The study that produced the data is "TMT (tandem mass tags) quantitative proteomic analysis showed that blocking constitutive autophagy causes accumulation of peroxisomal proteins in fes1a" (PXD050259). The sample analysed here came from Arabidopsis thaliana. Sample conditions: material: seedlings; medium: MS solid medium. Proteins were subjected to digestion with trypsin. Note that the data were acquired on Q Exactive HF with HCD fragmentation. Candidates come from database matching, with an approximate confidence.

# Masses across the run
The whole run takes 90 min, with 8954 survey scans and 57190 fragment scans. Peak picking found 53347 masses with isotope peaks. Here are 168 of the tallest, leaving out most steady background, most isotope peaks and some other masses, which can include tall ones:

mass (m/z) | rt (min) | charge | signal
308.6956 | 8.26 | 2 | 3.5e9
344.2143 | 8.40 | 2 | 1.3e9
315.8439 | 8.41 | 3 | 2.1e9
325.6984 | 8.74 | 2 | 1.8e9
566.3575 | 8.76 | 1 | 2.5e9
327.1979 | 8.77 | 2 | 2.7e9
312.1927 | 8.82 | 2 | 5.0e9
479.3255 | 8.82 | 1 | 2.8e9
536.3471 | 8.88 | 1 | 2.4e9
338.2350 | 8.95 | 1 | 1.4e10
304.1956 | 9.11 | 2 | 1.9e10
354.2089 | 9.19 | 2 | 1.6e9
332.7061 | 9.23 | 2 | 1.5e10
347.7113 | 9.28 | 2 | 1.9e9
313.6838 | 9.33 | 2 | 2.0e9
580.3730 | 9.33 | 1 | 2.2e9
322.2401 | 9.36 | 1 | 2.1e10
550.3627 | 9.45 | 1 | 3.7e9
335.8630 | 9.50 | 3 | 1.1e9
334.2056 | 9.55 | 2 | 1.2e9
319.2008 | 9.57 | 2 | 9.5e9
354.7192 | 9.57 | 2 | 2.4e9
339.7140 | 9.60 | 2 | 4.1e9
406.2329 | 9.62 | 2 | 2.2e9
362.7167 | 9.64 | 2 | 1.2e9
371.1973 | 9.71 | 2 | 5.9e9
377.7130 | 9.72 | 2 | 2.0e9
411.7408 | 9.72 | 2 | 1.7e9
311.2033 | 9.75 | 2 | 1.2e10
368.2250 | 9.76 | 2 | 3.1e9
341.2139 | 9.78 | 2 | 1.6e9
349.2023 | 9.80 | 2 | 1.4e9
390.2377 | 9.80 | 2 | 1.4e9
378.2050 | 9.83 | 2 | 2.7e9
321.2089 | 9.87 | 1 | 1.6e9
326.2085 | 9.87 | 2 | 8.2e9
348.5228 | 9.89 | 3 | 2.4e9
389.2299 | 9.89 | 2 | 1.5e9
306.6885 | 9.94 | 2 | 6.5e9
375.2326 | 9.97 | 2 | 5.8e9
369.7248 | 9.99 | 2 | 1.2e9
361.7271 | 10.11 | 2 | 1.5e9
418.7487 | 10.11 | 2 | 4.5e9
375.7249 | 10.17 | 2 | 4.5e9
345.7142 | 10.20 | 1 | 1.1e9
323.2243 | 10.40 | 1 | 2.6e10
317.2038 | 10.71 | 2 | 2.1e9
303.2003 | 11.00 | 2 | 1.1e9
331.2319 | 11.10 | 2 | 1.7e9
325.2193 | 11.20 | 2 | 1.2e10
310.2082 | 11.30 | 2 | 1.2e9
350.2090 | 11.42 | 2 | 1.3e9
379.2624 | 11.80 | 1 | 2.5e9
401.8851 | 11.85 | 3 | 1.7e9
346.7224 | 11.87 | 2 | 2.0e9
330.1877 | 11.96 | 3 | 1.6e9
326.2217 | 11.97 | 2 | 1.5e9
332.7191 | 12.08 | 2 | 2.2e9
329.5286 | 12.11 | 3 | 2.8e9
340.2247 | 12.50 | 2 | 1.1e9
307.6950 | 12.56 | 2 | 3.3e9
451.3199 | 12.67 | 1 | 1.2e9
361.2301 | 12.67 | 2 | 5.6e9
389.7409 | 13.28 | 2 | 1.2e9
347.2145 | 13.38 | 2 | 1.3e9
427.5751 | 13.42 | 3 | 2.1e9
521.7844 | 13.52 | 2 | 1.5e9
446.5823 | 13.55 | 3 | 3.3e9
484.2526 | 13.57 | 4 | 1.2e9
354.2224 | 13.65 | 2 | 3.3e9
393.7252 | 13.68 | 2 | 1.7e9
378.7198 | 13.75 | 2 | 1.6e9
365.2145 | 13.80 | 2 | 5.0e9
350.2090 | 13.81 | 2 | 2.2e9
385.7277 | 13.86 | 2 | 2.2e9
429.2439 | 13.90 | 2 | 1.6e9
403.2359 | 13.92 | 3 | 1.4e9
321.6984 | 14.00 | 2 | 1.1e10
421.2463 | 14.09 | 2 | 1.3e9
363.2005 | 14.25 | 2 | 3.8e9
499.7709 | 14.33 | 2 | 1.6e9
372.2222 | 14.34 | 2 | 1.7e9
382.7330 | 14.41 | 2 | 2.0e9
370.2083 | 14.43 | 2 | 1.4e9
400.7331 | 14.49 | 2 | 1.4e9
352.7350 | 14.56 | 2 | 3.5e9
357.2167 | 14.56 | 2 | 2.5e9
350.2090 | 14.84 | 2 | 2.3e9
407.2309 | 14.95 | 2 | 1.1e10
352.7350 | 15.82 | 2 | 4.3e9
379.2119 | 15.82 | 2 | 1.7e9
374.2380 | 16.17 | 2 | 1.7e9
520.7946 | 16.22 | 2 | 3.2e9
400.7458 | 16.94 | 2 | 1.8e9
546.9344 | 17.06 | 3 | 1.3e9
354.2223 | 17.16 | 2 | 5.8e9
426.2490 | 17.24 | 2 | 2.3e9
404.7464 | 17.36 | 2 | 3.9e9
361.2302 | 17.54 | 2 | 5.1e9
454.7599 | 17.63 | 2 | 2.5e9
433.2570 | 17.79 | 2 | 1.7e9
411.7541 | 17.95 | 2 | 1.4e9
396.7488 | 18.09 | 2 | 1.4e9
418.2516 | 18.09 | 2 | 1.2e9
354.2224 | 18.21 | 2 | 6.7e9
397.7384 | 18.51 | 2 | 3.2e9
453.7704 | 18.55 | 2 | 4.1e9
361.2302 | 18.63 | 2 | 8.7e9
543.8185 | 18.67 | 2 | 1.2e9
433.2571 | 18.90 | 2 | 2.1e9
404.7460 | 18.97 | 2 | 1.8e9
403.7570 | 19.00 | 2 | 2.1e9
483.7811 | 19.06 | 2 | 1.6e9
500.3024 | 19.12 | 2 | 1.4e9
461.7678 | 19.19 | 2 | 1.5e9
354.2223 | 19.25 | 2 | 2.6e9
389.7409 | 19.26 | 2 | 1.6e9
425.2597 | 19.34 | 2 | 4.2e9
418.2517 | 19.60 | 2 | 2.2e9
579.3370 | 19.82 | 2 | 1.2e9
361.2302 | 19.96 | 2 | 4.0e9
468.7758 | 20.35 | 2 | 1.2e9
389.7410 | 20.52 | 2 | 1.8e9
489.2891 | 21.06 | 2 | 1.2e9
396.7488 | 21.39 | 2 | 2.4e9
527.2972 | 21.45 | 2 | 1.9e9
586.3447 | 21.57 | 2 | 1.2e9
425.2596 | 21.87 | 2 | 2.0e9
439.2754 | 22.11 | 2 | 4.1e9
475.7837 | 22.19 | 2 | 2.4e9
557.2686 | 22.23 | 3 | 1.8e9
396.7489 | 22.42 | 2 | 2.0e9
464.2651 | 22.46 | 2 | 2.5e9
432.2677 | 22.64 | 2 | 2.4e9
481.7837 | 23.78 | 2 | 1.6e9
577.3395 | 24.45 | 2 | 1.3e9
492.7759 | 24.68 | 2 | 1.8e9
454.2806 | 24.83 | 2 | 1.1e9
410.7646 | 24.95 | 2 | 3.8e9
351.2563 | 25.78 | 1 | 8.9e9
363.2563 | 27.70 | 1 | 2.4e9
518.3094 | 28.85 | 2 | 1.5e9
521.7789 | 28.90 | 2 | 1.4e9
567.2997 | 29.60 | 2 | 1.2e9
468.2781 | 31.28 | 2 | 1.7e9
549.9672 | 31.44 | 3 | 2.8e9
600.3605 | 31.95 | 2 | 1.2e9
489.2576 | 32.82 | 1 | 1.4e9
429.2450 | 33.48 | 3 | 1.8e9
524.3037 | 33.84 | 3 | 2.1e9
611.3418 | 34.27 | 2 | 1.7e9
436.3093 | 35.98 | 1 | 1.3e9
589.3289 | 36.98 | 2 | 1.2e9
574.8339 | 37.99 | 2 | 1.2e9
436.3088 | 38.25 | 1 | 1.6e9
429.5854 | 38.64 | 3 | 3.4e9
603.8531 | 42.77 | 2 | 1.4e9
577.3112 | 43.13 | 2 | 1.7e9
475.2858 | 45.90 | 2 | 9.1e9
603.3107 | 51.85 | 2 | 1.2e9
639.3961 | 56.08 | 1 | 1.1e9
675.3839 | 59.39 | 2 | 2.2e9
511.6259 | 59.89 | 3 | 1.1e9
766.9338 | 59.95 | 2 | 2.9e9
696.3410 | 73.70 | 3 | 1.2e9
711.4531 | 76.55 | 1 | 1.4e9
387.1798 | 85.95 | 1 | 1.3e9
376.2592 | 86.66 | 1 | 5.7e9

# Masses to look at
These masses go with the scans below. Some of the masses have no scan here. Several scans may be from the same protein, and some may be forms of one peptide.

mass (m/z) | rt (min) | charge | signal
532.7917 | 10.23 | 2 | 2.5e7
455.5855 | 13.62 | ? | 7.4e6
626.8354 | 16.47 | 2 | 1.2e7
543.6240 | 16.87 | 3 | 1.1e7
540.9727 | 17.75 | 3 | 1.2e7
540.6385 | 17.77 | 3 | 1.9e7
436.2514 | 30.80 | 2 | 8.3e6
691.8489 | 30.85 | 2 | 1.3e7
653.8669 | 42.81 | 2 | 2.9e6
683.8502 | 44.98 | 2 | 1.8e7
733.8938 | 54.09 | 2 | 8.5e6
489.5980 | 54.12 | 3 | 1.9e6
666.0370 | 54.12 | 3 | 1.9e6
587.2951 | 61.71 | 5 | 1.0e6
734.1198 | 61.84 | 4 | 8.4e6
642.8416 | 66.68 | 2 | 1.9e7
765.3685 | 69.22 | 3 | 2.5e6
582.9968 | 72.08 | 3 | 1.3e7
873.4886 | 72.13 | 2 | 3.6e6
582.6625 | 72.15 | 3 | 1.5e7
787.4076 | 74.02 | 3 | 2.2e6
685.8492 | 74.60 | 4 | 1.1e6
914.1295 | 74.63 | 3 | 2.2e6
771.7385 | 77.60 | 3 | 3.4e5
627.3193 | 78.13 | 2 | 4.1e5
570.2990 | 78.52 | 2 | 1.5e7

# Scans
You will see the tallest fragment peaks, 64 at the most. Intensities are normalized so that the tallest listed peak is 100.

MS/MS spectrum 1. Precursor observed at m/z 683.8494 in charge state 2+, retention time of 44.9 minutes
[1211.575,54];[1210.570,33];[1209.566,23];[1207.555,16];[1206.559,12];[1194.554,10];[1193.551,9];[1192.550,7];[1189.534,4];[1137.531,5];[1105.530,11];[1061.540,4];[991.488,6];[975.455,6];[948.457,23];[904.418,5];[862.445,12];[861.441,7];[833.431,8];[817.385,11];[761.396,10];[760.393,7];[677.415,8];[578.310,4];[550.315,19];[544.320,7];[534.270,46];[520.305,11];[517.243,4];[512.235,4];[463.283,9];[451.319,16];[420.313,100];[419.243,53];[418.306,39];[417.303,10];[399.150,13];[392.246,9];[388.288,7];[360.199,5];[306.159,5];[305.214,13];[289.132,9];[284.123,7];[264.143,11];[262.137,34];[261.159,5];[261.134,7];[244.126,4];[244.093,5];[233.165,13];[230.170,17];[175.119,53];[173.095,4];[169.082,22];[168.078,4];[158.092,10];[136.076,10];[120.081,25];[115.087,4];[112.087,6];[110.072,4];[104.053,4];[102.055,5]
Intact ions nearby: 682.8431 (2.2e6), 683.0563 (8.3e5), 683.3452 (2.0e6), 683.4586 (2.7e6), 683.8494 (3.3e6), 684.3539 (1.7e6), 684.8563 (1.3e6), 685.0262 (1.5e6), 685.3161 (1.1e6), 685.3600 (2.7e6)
Ion assignments: 175.12 = y1, 306.16 = y2, 419.24 = y3, 534.27 = y4, 817.39 = y7, 904.42 = y8, 975.46 = y9, 392.25 = b1, 463.28 = b2, 550.32 = b3, 833.43 = b6, 948.46 = b7, 1061.54 = b8, 158.09 = y1-NH3, 289.13 = y2-NH3, 517.24 = y4-NH3, 284.12 = PAD internal, 399.15 = PADD internal, 512.24 = PADDL internal, 104.05 = imm M, 112.09 = imm R-NH3, 305.21 = cleaved tag
Leading candidate: (tmtpro)-SASPADDLMR
Probability: 99%
Protein: Coatomer subunit alpha-2 (At2g21390, Q9SJT9)

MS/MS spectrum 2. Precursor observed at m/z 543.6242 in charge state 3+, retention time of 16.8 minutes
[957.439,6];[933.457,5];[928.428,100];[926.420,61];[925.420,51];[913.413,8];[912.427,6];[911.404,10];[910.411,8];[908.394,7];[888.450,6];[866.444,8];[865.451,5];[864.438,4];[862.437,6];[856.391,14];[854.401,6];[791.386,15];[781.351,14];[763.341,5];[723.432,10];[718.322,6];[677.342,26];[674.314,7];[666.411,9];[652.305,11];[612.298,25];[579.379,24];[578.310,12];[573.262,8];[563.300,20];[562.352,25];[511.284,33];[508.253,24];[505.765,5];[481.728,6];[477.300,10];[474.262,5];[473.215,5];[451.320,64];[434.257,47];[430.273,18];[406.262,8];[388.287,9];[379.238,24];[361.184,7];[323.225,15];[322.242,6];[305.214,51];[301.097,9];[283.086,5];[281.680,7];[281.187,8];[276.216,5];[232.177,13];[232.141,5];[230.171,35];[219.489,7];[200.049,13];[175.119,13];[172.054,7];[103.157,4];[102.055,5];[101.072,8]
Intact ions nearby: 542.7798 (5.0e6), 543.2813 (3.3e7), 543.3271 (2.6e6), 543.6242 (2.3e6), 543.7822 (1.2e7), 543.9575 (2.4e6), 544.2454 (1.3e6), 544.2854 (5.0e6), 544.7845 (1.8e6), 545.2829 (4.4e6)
Ion assignments: 451.32 = y1, 579.38 = y2, 666.41 = y3, 723.43 = y4, 434.26 = b1, 563.30 = b2, 677.34 = b3, 791.39 = b4, 562.35 = y2-NH3, 281.68 = y2-NH3 2+, 406.26 = a1, 101.07 = imm Q, 102.06 = imm E, 305.21 = cleaved tag
Leading candidate: (tmtpro)-EENNNGSQK(tmtpro) at M+1
Probability: 99%
Protein: Bifunctional enolase 2/transcriptional activator (ENO2, P25696)

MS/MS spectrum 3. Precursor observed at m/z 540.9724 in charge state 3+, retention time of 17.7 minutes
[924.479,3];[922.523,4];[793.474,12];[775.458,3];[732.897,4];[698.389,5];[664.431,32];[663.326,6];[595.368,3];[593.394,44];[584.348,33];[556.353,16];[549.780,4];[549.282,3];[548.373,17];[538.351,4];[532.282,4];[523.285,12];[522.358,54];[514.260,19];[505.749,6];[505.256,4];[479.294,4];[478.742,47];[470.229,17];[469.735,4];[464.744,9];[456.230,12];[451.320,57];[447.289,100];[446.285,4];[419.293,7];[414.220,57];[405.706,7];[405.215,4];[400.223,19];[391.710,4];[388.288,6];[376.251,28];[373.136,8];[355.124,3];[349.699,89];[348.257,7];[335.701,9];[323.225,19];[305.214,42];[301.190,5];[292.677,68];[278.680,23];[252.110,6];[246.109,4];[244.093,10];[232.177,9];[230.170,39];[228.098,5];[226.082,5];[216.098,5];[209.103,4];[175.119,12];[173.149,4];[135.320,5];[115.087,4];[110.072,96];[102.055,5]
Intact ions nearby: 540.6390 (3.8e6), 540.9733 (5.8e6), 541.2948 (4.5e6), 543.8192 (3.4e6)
Ion assignments: 451.32 = y1, 522.36 = y2, 593.39 = y3, 664.43 = y4, 793.47 = y5, 922.52 = y6, 376.25 = b1, 447.29 = b2, 584.35 = b3, 292.68 = b3 2+, 698.39 = b4, 349.70 = b4 2+, 414.22 = b5 2+, 478.74 = b6 2+, 514.26 = b7 2+, 549.78 = b8 2+, 775.46 = y5-H2O, 405.22 = b5-H2O 2+, 405.71 = b5-NH3 2+, 469.74 = b6-H2O 2+, 470.23 = b6-NH3 2+, 505.26 = b7-H2O 2+, 505.75 = b7-NH3 2+, 348.26 = a1, 419.29 = a2, 556.35 = a3, 209.10 = AH internal, 216.10 = NE-CO internal, 226.08 = NE-H2O internal, 244.09 = NE internal, 252.11 = HN internal, 355.12 = NEE-H2O internal, 373.14 = NEE internal, 102.06 = imm E, 110.07 = imm H, 305.21 = cleaved tag
Leading candidate: (tmtpro)-AAHNEEAAAK(tmtpro) at M+1
Probability: 99%
Protein: F28K20.9 protein (F28K20.9, Q9SA09)

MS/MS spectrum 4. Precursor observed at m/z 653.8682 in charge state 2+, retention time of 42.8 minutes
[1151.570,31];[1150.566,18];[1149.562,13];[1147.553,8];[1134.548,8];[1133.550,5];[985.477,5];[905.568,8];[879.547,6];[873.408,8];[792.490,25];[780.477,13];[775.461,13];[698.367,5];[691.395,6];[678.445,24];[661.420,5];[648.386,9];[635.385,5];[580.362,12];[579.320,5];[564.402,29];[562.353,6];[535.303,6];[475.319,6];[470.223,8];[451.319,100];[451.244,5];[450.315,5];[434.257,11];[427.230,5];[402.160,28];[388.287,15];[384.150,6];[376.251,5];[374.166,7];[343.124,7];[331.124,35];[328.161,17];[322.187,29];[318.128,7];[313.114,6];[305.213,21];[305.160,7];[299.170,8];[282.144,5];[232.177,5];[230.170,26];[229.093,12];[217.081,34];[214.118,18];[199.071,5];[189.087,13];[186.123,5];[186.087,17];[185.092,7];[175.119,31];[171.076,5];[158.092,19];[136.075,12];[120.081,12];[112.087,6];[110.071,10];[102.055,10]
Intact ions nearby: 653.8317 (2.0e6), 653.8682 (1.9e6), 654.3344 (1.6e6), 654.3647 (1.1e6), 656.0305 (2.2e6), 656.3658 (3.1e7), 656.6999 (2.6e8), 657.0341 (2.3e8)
Ion assignments: 451.32 = y1, 564.40 = y2, 678.45 = y3, 792.49 = y4, 905.57 = y5, 217.08 = b2, 331.12 = b3, 402.16 = b4, 661.42 = y3-NH3, 775.46 = y4-NH3, 199.07 = b2-H2O, 313.11 = b3-H2O, 384.15 = b4-H2O, 189.09 = a2, 374.17 = a4, 299.17 = NAL internal, 102.06 = imm E, 305.21 = cleaved tag
Leading candidate: SENALNNLK(tmtpro)
Probability: 99%
Protein: Probable sucrose-phosphatase 3b (SPP3B, Q93XN8)

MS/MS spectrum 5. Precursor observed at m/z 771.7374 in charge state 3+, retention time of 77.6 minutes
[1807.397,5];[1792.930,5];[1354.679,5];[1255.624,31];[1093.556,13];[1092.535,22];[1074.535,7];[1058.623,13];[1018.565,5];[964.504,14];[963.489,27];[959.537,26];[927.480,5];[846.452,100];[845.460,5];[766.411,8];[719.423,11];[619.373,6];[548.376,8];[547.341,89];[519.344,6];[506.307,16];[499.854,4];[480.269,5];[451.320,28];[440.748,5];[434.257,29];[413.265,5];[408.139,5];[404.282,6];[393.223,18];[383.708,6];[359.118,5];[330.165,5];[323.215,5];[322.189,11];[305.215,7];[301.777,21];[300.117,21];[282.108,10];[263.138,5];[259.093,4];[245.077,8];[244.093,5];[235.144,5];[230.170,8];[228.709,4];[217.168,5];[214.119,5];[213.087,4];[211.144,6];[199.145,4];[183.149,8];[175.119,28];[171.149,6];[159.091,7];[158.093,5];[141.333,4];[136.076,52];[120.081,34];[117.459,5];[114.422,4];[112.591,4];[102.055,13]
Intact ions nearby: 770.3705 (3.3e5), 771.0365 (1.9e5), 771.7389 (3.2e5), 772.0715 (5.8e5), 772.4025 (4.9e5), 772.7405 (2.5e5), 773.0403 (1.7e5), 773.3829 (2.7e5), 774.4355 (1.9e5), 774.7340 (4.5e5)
Ion assignments: 175.12 = y1, 322.19 = y2, 393.22 = y3, 506.31 = y4, 719.42 = y6, 963.49 = y8, 1092.54 = y9, 1354.68 = y11, 434.26 = b1, 547.34 = b2, 846.45 = b5, 959.54 = b6, 158.09 = y1-NH3, 1074.54 = y9-H2O, 519.34 = a2, 183.15 = IP-CO internal, 211.14 = IP internal, 214.12 = NV internal, 235.14 = VY-CO internal, 244.09 = EN internal, 245.08 = ED internal, 263.14 = VY internal, 282.11 = PSD-H2O internal, 300.12 = PSD internal, 359.12 = DEN internal, 408.14 = YED internal, 102.06 = imm E, 120.08 = imm F, 136.08 = imm Y, 305.22 = cleaved tag
Leading candidate: (tmtpro)-EIPSDIVYEDENVLAFR
Probability: 99%
Protein: F28K20.9 protein (F28K20.9, Q9SA09)

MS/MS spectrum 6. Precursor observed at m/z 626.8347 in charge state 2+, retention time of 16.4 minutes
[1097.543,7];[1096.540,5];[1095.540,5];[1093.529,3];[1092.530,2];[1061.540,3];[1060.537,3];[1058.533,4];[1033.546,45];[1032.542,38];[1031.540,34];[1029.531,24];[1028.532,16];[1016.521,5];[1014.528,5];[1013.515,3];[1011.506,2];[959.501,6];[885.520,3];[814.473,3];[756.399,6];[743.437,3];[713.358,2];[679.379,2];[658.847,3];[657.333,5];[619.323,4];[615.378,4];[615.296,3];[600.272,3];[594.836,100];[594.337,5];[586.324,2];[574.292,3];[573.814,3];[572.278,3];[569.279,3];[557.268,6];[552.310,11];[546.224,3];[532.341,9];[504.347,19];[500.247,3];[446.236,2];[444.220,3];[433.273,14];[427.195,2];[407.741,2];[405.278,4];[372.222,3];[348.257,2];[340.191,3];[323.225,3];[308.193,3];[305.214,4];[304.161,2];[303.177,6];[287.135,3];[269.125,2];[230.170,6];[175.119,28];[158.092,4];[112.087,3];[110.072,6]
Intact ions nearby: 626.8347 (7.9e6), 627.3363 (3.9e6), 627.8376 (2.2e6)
Ion assignments: 175.12 = y1, 304.16 = y2, 446.24 = y4, 574.29 = y5, 433.27 = b1, 532.34 = b2, 679.38 = b3, 158.09 = y1-NH3, 287.14 = y2-NH3, 557.27 = y5-NH3, 657.33 = y6-CH4SO, 756.40 = y7-CH4SO, 615.38 = b3-CH4SO, 743.44 = b4-CH4SO, 814.47 = b5-CH4SO, 1060.54 = b7-H2O, 405.28 = a1, 504.35 = a2, 594.84 = parent-CH4SO 2+, 112.09 = imm R-NH3, 305.21 = cleaved tag, 1061.54 = b7-H2O iso1
Leading candidate: (tmtpro)-QVM(ox)QAAER
Probability: 99%
Protein: Coatomer subunit alpha-2 (At2g21390, Q9SJT9)

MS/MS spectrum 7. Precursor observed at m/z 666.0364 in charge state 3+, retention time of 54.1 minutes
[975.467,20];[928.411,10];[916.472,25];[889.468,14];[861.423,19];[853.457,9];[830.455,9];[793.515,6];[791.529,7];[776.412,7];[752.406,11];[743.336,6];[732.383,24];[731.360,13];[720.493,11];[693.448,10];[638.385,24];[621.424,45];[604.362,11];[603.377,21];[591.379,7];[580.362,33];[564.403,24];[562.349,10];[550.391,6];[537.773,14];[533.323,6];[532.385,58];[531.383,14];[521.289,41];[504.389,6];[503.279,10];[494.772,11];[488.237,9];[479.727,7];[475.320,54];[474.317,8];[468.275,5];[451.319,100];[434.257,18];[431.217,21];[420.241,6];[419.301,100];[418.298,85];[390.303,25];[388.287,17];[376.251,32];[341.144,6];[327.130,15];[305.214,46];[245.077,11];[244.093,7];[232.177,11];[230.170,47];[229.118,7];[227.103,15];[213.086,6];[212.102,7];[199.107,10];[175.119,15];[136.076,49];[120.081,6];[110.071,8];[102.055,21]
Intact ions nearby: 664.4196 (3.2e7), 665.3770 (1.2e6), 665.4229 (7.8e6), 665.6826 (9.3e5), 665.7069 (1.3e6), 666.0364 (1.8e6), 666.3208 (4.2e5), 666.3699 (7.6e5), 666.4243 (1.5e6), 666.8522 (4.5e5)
Ion assignments: 451.32 = y1, 564.40 = y2, 621.42 = y3, 720.49 = y4, 791.53 = y5, 434.26 = b1, 521.29 = b2, 732.38 = b4, 861.42 = b5, 975.47 = b6, 503.28 = b2-H2O, 341.14 = PNE internal, 102.06 = imm E, 305.21 = cleaved tag
Leading candidate: (tmtpro)-ESPNENVEAVGLK(tmtpro) at M+2
Probability: 90%
Protein: Protein PHLOEM PROTEIN 2-LIKE A1 (PP2A1, O81865)

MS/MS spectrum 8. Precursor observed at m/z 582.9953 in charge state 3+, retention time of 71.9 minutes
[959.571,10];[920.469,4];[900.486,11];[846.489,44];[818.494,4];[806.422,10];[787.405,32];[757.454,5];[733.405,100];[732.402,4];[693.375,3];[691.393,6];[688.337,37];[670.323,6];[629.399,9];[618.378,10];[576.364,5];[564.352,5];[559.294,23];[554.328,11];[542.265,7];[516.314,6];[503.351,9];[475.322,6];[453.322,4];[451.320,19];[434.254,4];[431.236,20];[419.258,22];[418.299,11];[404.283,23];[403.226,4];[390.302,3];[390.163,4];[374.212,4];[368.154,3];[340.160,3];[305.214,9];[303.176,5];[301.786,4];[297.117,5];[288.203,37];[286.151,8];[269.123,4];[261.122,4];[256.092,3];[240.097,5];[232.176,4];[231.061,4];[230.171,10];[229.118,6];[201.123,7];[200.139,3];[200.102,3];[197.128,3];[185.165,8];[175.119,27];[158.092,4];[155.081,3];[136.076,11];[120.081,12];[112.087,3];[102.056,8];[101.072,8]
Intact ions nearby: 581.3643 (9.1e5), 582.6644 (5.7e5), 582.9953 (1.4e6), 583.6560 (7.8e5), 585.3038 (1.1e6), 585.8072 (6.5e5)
Ion assignments: 175.12 = y1, 303.18 = y2, 374.21 = y3, 431.24 = y4, 559.29 = y5, 688.34 = y6, 787.41 = y7, 900.49 = y8, 404.28 = b1, 503.35 = b2, 618.38 = b3, 733.41 = b4, 846.49 = b5, 959.57 = b6, 158.09 = y1-NH3, 286.15 = y2-NH3, 542.27 = y5-NH3, 670.32 = y6-H2O, 818.49 = a5, 200.10 = AQ internal, 201.12 = DI-CO internal, 229.12 = DI internal, 231.06 = DD internal, 101.07 = imm Q, 102.06 = imm E, 112.09 = imm R-NH3, 305.21 = cleaved tag
Leading candidate: (tmtpro)-VVDDILVEQGAQR at M+1
Probability: 99%
Protein: NADPH--cytochrome P450 reductase 2 (ATR2, Q9SUM3)

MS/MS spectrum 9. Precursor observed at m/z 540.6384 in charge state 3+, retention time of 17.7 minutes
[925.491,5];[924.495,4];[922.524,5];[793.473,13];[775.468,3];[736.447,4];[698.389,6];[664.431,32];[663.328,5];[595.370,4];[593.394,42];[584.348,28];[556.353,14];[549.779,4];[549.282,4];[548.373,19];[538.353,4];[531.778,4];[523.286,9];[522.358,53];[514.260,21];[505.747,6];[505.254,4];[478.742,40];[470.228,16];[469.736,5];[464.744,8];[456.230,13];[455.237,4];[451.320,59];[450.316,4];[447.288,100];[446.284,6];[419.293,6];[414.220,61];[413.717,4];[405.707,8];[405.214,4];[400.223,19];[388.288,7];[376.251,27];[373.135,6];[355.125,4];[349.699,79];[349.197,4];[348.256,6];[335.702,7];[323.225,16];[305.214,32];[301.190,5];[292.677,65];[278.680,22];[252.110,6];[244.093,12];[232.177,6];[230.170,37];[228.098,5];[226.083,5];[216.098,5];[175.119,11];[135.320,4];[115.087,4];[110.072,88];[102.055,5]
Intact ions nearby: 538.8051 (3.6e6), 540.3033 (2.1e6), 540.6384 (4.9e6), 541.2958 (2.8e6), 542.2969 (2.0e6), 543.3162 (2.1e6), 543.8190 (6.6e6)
Ion assignments: 451.32 = y1, 522.36 = y2, 593.39 = y3, 664.43 = y4, 793.47 = y5, 922.52 = y6, 376.25 = b1, 447.29 = b2, 584.35 = b3, 292.68 = b3 2+, 698.39 = b4, 349.70 = b4 2+, 414.22 = b5 2+, 478.74 = b6 2+, 514.26 = b7 2+, 549.78 = b8 2+, 775.47 = y5-H2O, 405.21 = b5-H2O 2+, 405.71 = b5-NH3 2+, 469.74 = b6-H2O 2+, 470.23 = b6-NH3 2+, 505.25 = b7-H2O 2+, 505.75 = b7-NH3 2+, 348.26 = a1, 419.29 = a2, 556.35 = a3, 216.10 = NE-CO internal, 226.08 = NE-H2O internal, 244.09 = NE internal, 252.11 = HN internal, 355.13 = NEE-H2O internal, 373.14 = NEE internal, 102.06 = imm E, 110.07 = imm H, 305.21 = cleaved tag
Leading candidate: (tmtpro)-AAHNEEAAAK(tmtpro)
Probability: 99%
Protein: F28K20.9 protein (F28K20.9, Q9SA09)

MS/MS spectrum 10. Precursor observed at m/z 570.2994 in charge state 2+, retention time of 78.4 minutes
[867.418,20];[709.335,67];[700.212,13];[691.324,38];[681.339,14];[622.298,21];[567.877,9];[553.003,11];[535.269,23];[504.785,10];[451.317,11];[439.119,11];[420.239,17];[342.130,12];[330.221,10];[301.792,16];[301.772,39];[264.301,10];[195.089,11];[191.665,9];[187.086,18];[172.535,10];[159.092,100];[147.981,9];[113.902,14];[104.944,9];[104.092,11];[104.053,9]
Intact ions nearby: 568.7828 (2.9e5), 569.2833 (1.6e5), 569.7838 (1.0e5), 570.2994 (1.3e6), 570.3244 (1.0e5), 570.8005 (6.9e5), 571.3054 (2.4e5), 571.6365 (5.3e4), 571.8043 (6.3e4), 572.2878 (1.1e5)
Ion assignments: -
Leading candidate: no peptide assigned

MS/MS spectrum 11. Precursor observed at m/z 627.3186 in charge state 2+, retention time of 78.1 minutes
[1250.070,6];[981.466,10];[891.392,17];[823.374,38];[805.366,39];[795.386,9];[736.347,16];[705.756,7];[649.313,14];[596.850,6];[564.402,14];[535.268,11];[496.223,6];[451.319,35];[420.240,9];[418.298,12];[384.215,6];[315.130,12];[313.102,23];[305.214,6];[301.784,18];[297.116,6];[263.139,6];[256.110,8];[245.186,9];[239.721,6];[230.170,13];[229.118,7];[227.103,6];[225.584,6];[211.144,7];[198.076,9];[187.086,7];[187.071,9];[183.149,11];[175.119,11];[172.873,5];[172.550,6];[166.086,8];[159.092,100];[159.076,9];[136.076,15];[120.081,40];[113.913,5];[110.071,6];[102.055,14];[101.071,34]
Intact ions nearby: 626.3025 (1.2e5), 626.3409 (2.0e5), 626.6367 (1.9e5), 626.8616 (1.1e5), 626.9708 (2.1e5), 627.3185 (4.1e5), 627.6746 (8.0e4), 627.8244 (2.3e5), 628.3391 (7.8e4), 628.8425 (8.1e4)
Ion assignments: 245.19 = y2, 420.24 = b1, 535.27 = b2, 649.31 = b3, 736.35 = b4, 823.37 = b5, 805.37 = b5-H2O, 795.39 = a5, 159.09 = imm W, 305.21 = cleaved tag
Leading candidate: (tmtpro)-DDNSSWIL
Probability: 80%
Protein: Probable sucrose-phosphatase 3b (SPP3B, Q93XN8), if the peptide is right

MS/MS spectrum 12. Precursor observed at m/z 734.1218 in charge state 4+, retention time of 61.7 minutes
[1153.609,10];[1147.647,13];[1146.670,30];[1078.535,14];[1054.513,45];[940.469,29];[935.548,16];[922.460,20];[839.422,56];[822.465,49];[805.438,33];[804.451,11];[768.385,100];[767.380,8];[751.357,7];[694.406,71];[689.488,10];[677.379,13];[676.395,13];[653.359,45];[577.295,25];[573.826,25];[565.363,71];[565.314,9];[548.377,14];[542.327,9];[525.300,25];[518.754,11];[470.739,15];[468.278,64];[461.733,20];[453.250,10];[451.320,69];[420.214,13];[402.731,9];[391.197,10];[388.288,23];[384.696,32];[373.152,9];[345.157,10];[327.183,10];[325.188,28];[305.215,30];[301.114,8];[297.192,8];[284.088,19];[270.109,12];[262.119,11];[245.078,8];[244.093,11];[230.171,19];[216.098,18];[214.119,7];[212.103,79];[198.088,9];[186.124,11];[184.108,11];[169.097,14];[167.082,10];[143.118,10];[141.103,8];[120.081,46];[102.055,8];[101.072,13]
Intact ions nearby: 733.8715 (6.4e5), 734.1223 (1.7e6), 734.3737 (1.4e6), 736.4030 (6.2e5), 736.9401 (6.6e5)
Ion assignments: 451.32 = y1, 565.36 = y2, 694.41 = y3, 822.47 = y4, 935.55 = y5, 573.83 = y7 2+, 468.28 = b1, 525.30 = b2, 653.36 = b3, 768.39 = b4, 839.42 = b5, 940.47 = b6, 1054.51 = b7, 676.40 = y3-H2O, 677.38 = y3-NH3, 804.45 = y4-H2O, 805.44 = y4-NH3, 402.73 = y4-H2O 2+, 565.31 = y7-NH3 2+, 751.36 = b4-NH3, 922.46 = b6-H2O, 141.10 = AP-CO internal, 169.10 = AP internal, 184.11 = PN-CO internal, 186.12 = NV-CO internal, 198.09 = TN-H2O internal, 212.10 = PN internal, 214.12 = NV internal, 216.10 = TN internal, 244.09 = QD internal, 245.08 = DE internal, 262.12 = GGF internal, 301.11 = GQD internal, 325.19 = PNI internal, 101.07 = imm Q, 102.06 = imm E, 120.08 = imm F, 305.22 = cleaved tag
Leading candidate: (tmtpro)-YGQDATNVGDEGGFAPNIQENK(tmtpro) at M+1
Probability: 98%
Protein: Bifunctional enolase 2/transcriptional activator (ENO2, P25696)

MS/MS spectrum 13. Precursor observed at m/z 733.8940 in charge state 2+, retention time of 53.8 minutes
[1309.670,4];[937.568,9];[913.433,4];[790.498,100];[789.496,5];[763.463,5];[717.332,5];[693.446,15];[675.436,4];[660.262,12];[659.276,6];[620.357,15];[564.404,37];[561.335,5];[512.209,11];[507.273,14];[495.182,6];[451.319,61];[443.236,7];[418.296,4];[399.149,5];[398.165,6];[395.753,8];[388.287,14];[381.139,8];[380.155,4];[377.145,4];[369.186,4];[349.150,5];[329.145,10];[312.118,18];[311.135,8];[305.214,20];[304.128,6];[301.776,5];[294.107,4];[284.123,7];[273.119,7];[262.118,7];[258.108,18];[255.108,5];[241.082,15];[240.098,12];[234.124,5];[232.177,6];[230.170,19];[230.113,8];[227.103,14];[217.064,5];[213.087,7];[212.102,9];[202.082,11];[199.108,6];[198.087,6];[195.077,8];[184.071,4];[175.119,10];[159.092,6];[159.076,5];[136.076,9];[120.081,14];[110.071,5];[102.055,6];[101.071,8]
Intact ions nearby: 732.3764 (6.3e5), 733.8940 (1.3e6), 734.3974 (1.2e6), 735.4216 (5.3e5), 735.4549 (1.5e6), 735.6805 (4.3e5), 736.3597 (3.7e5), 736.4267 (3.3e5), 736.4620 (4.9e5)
Ion assignments: 451.32 = y1, 564.40 = y2, 693.45 = y3, 790.50 = y4, 937.57 = y5, 258.11 = b2, 329.15 = b3, 675.44 = y3-H2O, 240.10 = b2-H2O, 241.08 = b2-NH3, 311.14 = b3-H2O, 312.12 = b3-NH3, 398.17 = b4-H2O, 399.15 = b4-NH3, 512.21 = b5-H2O, 659.28 = b6-H2O, 660.26 = b6-NH3, 101.07 = a1, 230.11 = a2, 159.08 = AS internal, 184.07 = SN-H2O internal, 199.11 = PE-CO internal, 202.08 = SN internal, 227.10 = PE internal, 234.12 = NF-CO internal, 255.11 = ASN-H2O internal, 262.12 = NF internal, 273.12 = ASN internal, 349.15 = SNF internal, 102.06 = imm E, 120.08 = imm F, 305.21 = cleaved tag
Leading candidate: QEASNFPELK(tmtpro)
Probability: 99%
Protein: Probable sucrose-phosphatase 2 (SPP2, Q9SJ66)

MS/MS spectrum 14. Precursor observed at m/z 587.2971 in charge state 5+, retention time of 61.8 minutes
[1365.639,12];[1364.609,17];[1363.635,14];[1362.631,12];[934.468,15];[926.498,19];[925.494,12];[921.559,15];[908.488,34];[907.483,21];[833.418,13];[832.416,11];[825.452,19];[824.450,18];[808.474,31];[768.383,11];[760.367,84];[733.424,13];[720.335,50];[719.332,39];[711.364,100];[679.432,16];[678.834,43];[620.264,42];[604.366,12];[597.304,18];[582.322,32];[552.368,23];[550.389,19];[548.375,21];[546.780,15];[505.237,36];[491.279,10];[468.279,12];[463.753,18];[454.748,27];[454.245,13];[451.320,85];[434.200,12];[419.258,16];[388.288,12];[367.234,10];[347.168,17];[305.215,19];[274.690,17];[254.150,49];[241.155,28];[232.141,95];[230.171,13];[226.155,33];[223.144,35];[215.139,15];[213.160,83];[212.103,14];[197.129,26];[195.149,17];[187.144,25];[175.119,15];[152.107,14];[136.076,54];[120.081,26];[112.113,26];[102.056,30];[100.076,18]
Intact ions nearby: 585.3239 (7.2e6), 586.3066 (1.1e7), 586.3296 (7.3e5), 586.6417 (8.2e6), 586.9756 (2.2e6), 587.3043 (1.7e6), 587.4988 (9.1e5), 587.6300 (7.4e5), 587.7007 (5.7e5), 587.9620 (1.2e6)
Ion assignments: 451.32 = y1, 468.28 = b1, 768.38 = b4, 102.06 = imm E, 120.08 = imm F, 136.08 = imm Y, 305.22 = cleaved tag
Leading candidate: (tmtpro)-YGQDATNVGDEGGFAPNIQENK(tmtpro)
Probability: 60%
Protein: Bifunctional enolase 2/transcriptional activator (ENO2, P25696), if the peptide is right

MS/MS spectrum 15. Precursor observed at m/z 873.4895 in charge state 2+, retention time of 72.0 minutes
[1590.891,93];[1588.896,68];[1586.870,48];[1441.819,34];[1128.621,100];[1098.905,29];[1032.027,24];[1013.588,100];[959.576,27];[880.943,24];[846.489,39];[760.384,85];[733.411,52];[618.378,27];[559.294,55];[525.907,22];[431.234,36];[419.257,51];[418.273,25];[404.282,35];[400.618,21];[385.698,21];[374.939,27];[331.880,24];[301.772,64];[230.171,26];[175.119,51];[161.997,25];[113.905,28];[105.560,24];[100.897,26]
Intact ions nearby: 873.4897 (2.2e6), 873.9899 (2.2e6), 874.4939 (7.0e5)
Ion assignments: 175.12 = y1, 431.23 = y4, 559.29 = y5, 1013.59 = y9, 404.28 = b1, 618.38 = b3, 733.41 = b4, 846.49 = b5, 959.58 = b6, 385.70 = y7-NH3 2+
Leading candidate: (tmtpro)-VVDDILVEQGAQR
Probability: 99%
Protein: NADPH--cytochrome P450 reductase 2 (ATR2, Q9SUM3)

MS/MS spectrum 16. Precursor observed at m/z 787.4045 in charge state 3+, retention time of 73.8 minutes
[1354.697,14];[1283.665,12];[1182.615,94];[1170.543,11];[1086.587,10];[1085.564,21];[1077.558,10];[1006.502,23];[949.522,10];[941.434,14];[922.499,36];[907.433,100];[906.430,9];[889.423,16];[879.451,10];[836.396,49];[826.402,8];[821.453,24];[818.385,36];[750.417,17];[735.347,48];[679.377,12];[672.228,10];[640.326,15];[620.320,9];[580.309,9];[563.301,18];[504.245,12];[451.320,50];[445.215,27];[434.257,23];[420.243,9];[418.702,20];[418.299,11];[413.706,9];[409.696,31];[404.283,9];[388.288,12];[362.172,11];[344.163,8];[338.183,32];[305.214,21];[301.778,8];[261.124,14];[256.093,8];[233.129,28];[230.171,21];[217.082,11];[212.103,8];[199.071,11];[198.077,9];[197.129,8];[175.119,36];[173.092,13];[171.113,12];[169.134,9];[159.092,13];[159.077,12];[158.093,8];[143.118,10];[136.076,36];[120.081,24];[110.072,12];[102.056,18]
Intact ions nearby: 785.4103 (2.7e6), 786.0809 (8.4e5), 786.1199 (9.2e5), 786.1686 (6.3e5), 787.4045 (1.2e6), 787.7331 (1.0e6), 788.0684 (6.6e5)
Ion assignments: 175.12 = y1, 338.18 = y2, 580.31 = y4, 679.38 = y5, 750.42 = y6, 821.45 = y7, 922.50 = y8, 1085.56 = y9, 1182.62 = y10, 1283.67 = y11, 1354.70 = y12, 434.26 = b1, 563.30 = b2, 620.32 = b3, 735.35 = b4, 836.40 = b5, 907.43 = b6, 1006.50 = b7, 158.09 = y1-NH3, 818.39 = b5-H2O, 889.42 = b6-H2O, 143.12 = AV-CO internal, 171.11 = AV internal, 173.09 = TA internal, 199.07 = DT-H2O internal, 217.08 = DT internal, 233.13 = PY-CO internal, 261.12 = PY internal, 344.16 = TPY-H2O internal, 362.17 = TPY internal, 504.25 = PYTAA internal, 102.06 = imm E, 136.08 = imm Y, 305.21 = cleaved tag
Leading candidate: (tmtpro)-EEGDTAVATPYTAAVLEYR
Probability: 99%
Protein: NADPH--cytochrome P450 reductase 2 (ATR2, Q9SUM3)

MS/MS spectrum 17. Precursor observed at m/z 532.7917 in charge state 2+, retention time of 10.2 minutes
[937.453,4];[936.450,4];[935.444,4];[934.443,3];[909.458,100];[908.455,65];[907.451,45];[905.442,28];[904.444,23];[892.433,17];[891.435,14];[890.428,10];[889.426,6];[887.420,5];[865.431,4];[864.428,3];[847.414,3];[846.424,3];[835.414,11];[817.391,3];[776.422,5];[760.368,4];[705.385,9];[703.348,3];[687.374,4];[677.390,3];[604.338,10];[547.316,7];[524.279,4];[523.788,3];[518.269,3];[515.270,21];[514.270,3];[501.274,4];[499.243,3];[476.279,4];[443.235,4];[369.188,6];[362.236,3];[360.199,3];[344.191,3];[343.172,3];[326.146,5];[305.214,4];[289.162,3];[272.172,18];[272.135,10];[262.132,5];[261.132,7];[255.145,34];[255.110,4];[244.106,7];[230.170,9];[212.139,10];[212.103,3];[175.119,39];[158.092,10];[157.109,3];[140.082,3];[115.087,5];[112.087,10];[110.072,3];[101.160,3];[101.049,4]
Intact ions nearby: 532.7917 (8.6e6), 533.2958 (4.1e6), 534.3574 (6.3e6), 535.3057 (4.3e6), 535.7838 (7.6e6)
Ion assignments: 175.12 = y1, 289.16 = y2, 360.20 = y3, 518.27 = y5, 703.35 = y8, 362.24 = b1, 476.28 = b3, 547.32 = b4, 604.34 = b5, 705.39 = b6, 776.42 = b7, 157.11 = y1-H2O, 158.09 = y1-NH3, 272.14 = y2-NH3, 343.17 = y3-NH3, 443.24 = y4-H2O, 687.37 = b6-H2O, 677.39 = a6, 523.79 = parent-H2O 2+, 524.28 = parent-NH3 2+, 112.09 = imm R-NH3, 305.21 = cleaved tag
Leading candidate: (tmtpro)-GGGAGTANR
Probability: 99%
Protein: Pectinesterase 2 (PME2, Q42534)

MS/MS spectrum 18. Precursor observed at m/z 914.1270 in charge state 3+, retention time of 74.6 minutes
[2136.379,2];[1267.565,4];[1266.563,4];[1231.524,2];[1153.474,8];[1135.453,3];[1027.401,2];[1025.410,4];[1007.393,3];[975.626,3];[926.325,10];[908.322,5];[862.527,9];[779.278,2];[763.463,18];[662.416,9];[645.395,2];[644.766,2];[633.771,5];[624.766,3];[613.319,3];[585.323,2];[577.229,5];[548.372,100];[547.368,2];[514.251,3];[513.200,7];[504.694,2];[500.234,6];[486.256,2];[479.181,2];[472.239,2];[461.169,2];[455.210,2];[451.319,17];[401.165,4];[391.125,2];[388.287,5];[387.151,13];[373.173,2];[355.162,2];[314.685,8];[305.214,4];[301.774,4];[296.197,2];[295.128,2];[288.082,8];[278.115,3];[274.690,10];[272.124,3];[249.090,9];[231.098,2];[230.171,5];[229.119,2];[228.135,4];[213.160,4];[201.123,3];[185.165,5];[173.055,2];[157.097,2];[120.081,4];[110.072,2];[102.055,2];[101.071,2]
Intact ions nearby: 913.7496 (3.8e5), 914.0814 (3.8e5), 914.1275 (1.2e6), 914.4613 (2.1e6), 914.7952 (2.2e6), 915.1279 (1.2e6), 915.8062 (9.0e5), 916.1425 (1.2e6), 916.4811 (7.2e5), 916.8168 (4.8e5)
Ion assignments: 451.32 = y1, 548.37 = y2, 274.69 = y2 2+, 662.42 = y3, 763.46 = y4, 862.53 = y5, 249.09 = b2, 479.18 = b4, 926.33 = b8, 645.40 = y3-NH3, 461.17 = b4-H2O, 157.10 = VG internal, 173.06 = GD internal, 185.17 = IV-CO internal, 201.12 = VT internal, 213.16 = IV internal, 228.14 = VQ internal, 229.12 = EV internal, 231.10 = TE internal, 272.12 = VGD internal, 288.08 = GDD internal, 387.15 = VGDD internal, 391.13 = TEC(cam) internal, 401.17 = GDDL internal, 101.07 = imm Q, 102.06 = imm E, 305.21 = cleaved tag
Leading candidate: M(ox)TTEC(cam)GTEVQIVGDDLLVTNPK(tmtpro)
Probability: 90%
Protein: Bifunctional enolase 2/transcriptional activator (ENO2, P25696)

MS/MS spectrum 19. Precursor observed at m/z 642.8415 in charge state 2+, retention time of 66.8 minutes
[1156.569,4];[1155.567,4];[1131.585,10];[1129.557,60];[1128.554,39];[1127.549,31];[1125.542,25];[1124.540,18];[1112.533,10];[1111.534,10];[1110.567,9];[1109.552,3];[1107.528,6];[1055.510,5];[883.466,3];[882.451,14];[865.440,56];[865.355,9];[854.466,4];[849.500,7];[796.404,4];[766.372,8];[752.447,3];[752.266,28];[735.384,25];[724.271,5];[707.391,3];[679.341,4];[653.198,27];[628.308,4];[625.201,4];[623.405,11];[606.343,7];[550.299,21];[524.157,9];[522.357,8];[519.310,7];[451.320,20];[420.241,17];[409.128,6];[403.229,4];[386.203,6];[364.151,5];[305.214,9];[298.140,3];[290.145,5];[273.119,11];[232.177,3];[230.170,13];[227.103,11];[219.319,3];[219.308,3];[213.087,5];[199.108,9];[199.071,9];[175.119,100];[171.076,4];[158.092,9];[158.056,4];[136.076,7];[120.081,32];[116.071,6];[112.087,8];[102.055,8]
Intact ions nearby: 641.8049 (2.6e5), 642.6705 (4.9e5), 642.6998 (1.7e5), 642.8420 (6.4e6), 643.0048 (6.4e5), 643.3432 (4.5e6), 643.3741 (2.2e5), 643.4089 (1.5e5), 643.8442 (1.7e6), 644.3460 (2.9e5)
Ion assignments: 175.12 = y1, 290.15 = y2, 403.23 = y3, 550.30 = y4, 679.34 = y5, 766.37 = y6, 865.44 = y7, 420.24 = b1, 519.31 = b2, 606.34 = b3, 735.38 = b4, 882.45 = b5, 1110.57 = b7, 158.09 = y1-NH3, 273.12 = y2-NH3, 386.20 = y3-NH3, 707.39 = a4, 364.15 = SEF internal, 102.06 = imm E, 112.09 = imm R-NH3, 120.08 = imm F, 305.21 = cleaved tag
Leading candidate: (tmtpro)-DVSEFLDR
Probability: 99%
Protein: Probable sucrose-phosphatase 3b (SPP3B, Q93XN8)

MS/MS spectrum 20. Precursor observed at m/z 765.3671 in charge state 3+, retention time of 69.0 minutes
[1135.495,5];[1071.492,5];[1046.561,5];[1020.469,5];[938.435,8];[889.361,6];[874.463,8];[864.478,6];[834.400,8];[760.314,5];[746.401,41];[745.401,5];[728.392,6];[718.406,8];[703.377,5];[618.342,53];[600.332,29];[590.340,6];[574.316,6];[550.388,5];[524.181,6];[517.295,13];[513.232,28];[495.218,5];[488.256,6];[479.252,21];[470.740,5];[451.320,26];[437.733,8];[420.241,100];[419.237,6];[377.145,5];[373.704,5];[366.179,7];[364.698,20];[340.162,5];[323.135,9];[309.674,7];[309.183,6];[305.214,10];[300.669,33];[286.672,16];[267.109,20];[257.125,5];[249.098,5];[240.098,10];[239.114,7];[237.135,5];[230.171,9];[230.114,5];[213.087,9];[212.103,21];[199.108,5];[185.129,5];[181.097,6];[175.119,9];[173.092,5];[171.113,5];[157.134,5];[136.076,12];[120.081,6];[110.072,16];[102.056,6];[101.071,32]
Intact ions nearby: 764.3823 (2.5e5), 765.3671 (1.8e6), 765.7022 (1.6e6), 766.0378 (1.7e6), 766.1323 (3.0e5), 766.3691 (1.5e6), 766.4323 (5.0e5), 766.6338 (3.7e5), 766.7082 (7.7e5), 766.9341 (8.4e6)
Ion assignments: 513.23 = y4, 420.24 = b1, 517.30 = b2, 618.34 = b3, 746.40 = b4, 874.46 = b5, 495.22 = y4-H2O, 600.33 = b3-H2O, 728.39 = b4-H2O, 718.41 = a4, 157.13 = AI-CO internal, 171.11 = PT-CO internal, 173.09 = TA internal, 181.10 = PT-H2O internal, 185.13 = AI internal, 199.11 = PT internal, 212.10 = TQ-H2O internal, 230.11 = TQ internal, 237.14 = VH internal, 239.11 = HE-CO internal, 249.10 = HE-H2O internal, 257.13 = QQ internal, 267.11 = HE internal, 366.18 = VHE internal, 377.15 = DNF internal, 524.18 = DNFM(ox) internal, 101.07 = imm Q, 102.06 = imm E, 110.07 = imm H, 120.08 = imm F, 305.21 = cleaved tag
Leading candidate: (tmtpro)-DPTQQTAIDNFM(ox)VHELD
Probability: 99%
Protein: Bifunctional enolase 2/transcriptional activator (ENO2, P25696)

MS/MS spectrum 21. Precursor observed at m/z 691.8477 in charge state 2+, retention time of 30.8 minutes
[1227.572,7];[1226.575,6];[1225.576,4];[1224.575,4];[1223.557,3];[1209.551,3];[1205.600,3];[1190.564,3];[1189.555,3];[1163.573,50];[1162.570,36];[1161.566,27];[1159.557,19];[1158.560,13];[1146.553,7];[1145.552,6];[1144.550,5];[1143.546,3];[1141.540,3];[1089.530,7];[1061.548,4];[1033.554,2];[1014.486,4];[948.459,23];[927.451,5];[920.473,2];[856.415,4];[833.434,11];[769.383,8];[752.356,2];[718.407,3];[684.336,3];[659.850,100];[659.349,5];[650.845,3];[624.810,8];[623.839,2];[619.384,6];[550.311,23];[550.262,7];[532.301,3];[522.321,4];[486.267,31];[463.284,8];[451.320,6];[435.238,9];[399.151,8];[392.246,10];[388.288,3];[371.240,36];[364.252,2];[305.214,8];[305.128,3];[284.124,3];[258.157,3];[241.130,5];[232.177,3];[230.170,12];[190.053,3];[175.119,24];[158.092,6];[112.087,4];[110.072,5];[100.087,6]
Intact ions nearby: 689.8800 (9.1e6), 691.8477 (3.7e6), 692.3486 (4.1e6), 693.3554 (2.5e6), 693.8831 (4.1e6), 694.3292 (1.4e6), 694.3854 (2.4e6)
Compared with scan 1, the neutral mass is about 16.00 Da heavier. Shared peaks include that scan's b1, b2, b3, b6, b7, b8 and y1. Shifted by that mass: that scan's y3 to 435.24, y4 to 550.26.
Ion assignments: 175.12 = y1, 435.24 = y3, 550.26 = y4, 392.25 = b1, 463.28 = b2, 550.31 = b3, 718.41 = b5, 833.43 = b6, 948.46 = b7, 1061.55 = b8, 158.09 = y1-NH3, 258.16 = y2-CH4SO, 305.13 = y2-NH3, 371.24 = y3-CH4SO, 486.27 = y4-CH4SO, 769.38 = y7-CH4SO, 856.42 = y8-CH4SO, 927.45 = y9-CH4SO, 532.30 = b3-H2O, 1190.56 = b9-H2O, 364.25 = a1, 522.32 = a3, 1033.55 = a8, 659.85 = parent-CH4SO 2+, 284.12 = PAD internal, 399.15 = PADD internal, 112.09 = imm R-NH3, 305.21 = cleaved tag
Leading candidate: (tmtpro)-SASPADDLM(ox)R
Probability: 99%
Protein: Coatomer subunit alpha-2 (At2g21390, Q9SJT9)

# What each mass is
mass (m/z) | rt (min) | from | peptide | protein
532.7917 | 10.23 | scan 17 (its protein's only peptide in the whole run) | (tmtpro)-GGGAGTANR | PME2 (rests on one peptide)
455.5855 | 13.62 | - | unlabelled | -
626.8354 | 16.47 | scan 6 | (tmtpro)-QVM(ox)QAAER | At2g21390
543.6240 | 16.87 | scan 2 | (tmtpro)-EENNNGSQK(tmtpro) at M+1 | ENO2
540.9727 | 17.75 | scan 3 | (tmtpro)-AAHNEEAAAK(tmtpro) at M+1 | F28K20.9
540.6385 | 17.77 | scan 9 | (tmtpro)-AAHNEEAAAK(tmtpro) | F28K20.9
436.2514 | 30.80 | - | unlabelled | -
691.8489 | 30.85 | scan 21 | (tmtpro)-SASPADDLM(ox)R | At2g21390
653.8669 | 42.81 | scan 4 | SENALNNLK(tmtpro) | SPP3B
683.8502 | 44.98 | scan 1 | (tmtpro)-SASPADDLMR | At2g21390
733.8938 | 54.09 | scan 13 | QEASNFPELK(tmtpro) | SPP2
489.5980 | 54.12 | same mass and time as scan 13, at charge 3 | QEASNFPELK(tmtpro) | SPP2
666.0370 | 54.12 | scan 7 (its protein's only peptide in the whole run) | (tmtpro)-ESPNENVEAVGLK(tmtpro) at M+2 | PP2A1 (rests on one peptide)
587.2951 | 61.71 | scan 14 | (tmtpro)-YGQDATNVGDEGGFAPNIQENK(tmtpro) (uncertain) | ENO2, if the peptide is right
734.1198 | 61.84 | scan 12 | (tmtpro)-YGQDATNVGDEGGFAPNIQENK(tmtpro) at M+1 | ENO2
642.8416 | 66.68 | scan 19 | (tmtpro)-DVSEFLDR | SPP3B
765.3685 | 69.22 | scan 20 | (tmtpro)-DPTQQTAIDNFM(ox)VHELD | ENO2
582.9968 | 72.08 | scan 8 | (tmtpro)-VVDDILVEQGAQR at M+1 | ATR2
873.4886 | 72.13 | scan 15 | (tmtpro)-VVDDILVEQGAQR | ATR2
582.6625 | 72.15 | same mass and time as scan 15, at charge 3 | (tmtpro)-VVDDILVEQGAQR | ATR2
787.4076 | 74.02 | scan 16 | (tmtpro)-EEGDTAVATPYTAAVLEYR | ATR2
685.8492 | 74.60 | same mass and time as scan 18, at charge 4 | M(ox)TTEC(cam)GTEVQIVGDDLLVTNPK(tmtpro) | ENO2
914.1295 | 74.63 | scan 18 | M(ox)TTEC(cam)GTEVQIVGDDLLVTNPK(tmtpro) | ENO2
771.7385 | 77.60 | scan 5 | (tmtpro)-EIPSDIVYEDENVLAFR | F28K20.9
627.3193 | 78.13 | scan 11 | (tmtpro)-DDNSSWIL (uncertain) | SPP3B, if the peptide is right
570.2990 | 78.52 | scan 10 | unlabelled | -

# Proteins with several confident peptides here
- Scans 1, 6 and 21: 2 peptides of Coatomer subunit alpha-2 (At2g21390, Q9SJT9). These scans cover residues 171-180 and 1137-1144 of its 1218 residues.
- Scans 2, 12, 18 and 20: 4 peptides of Bifunctional enolase 2/transcriptional activator (ENO2, P25696). These scans cover residues 82-98, 205-226, 269-277 and 314-335 of its 444 residues. Scan 14 may belong here too.
- Scans 3, 5 and 9: 2 peptides of F28K20.9 protein (F28K20.9, Q9SA09). These scans cover residues 55-64 and 85-101 of its 214 residues.
- Scans 4 and 19: 2 peptides of Probable sucrose-phosphatase 3b (SPP3B, Q93XN8). These scans cover residues 233-241 and 270-277 of its 423 residues. Scan 11 may belong here too.
- Scans 8, 15 and 16: 2 peptides of NADPH--cytochrome P450 reductase 2 (ATR2, Q9SUM3). These scans cover residues 218-230 and 264-282 of its 711 residues.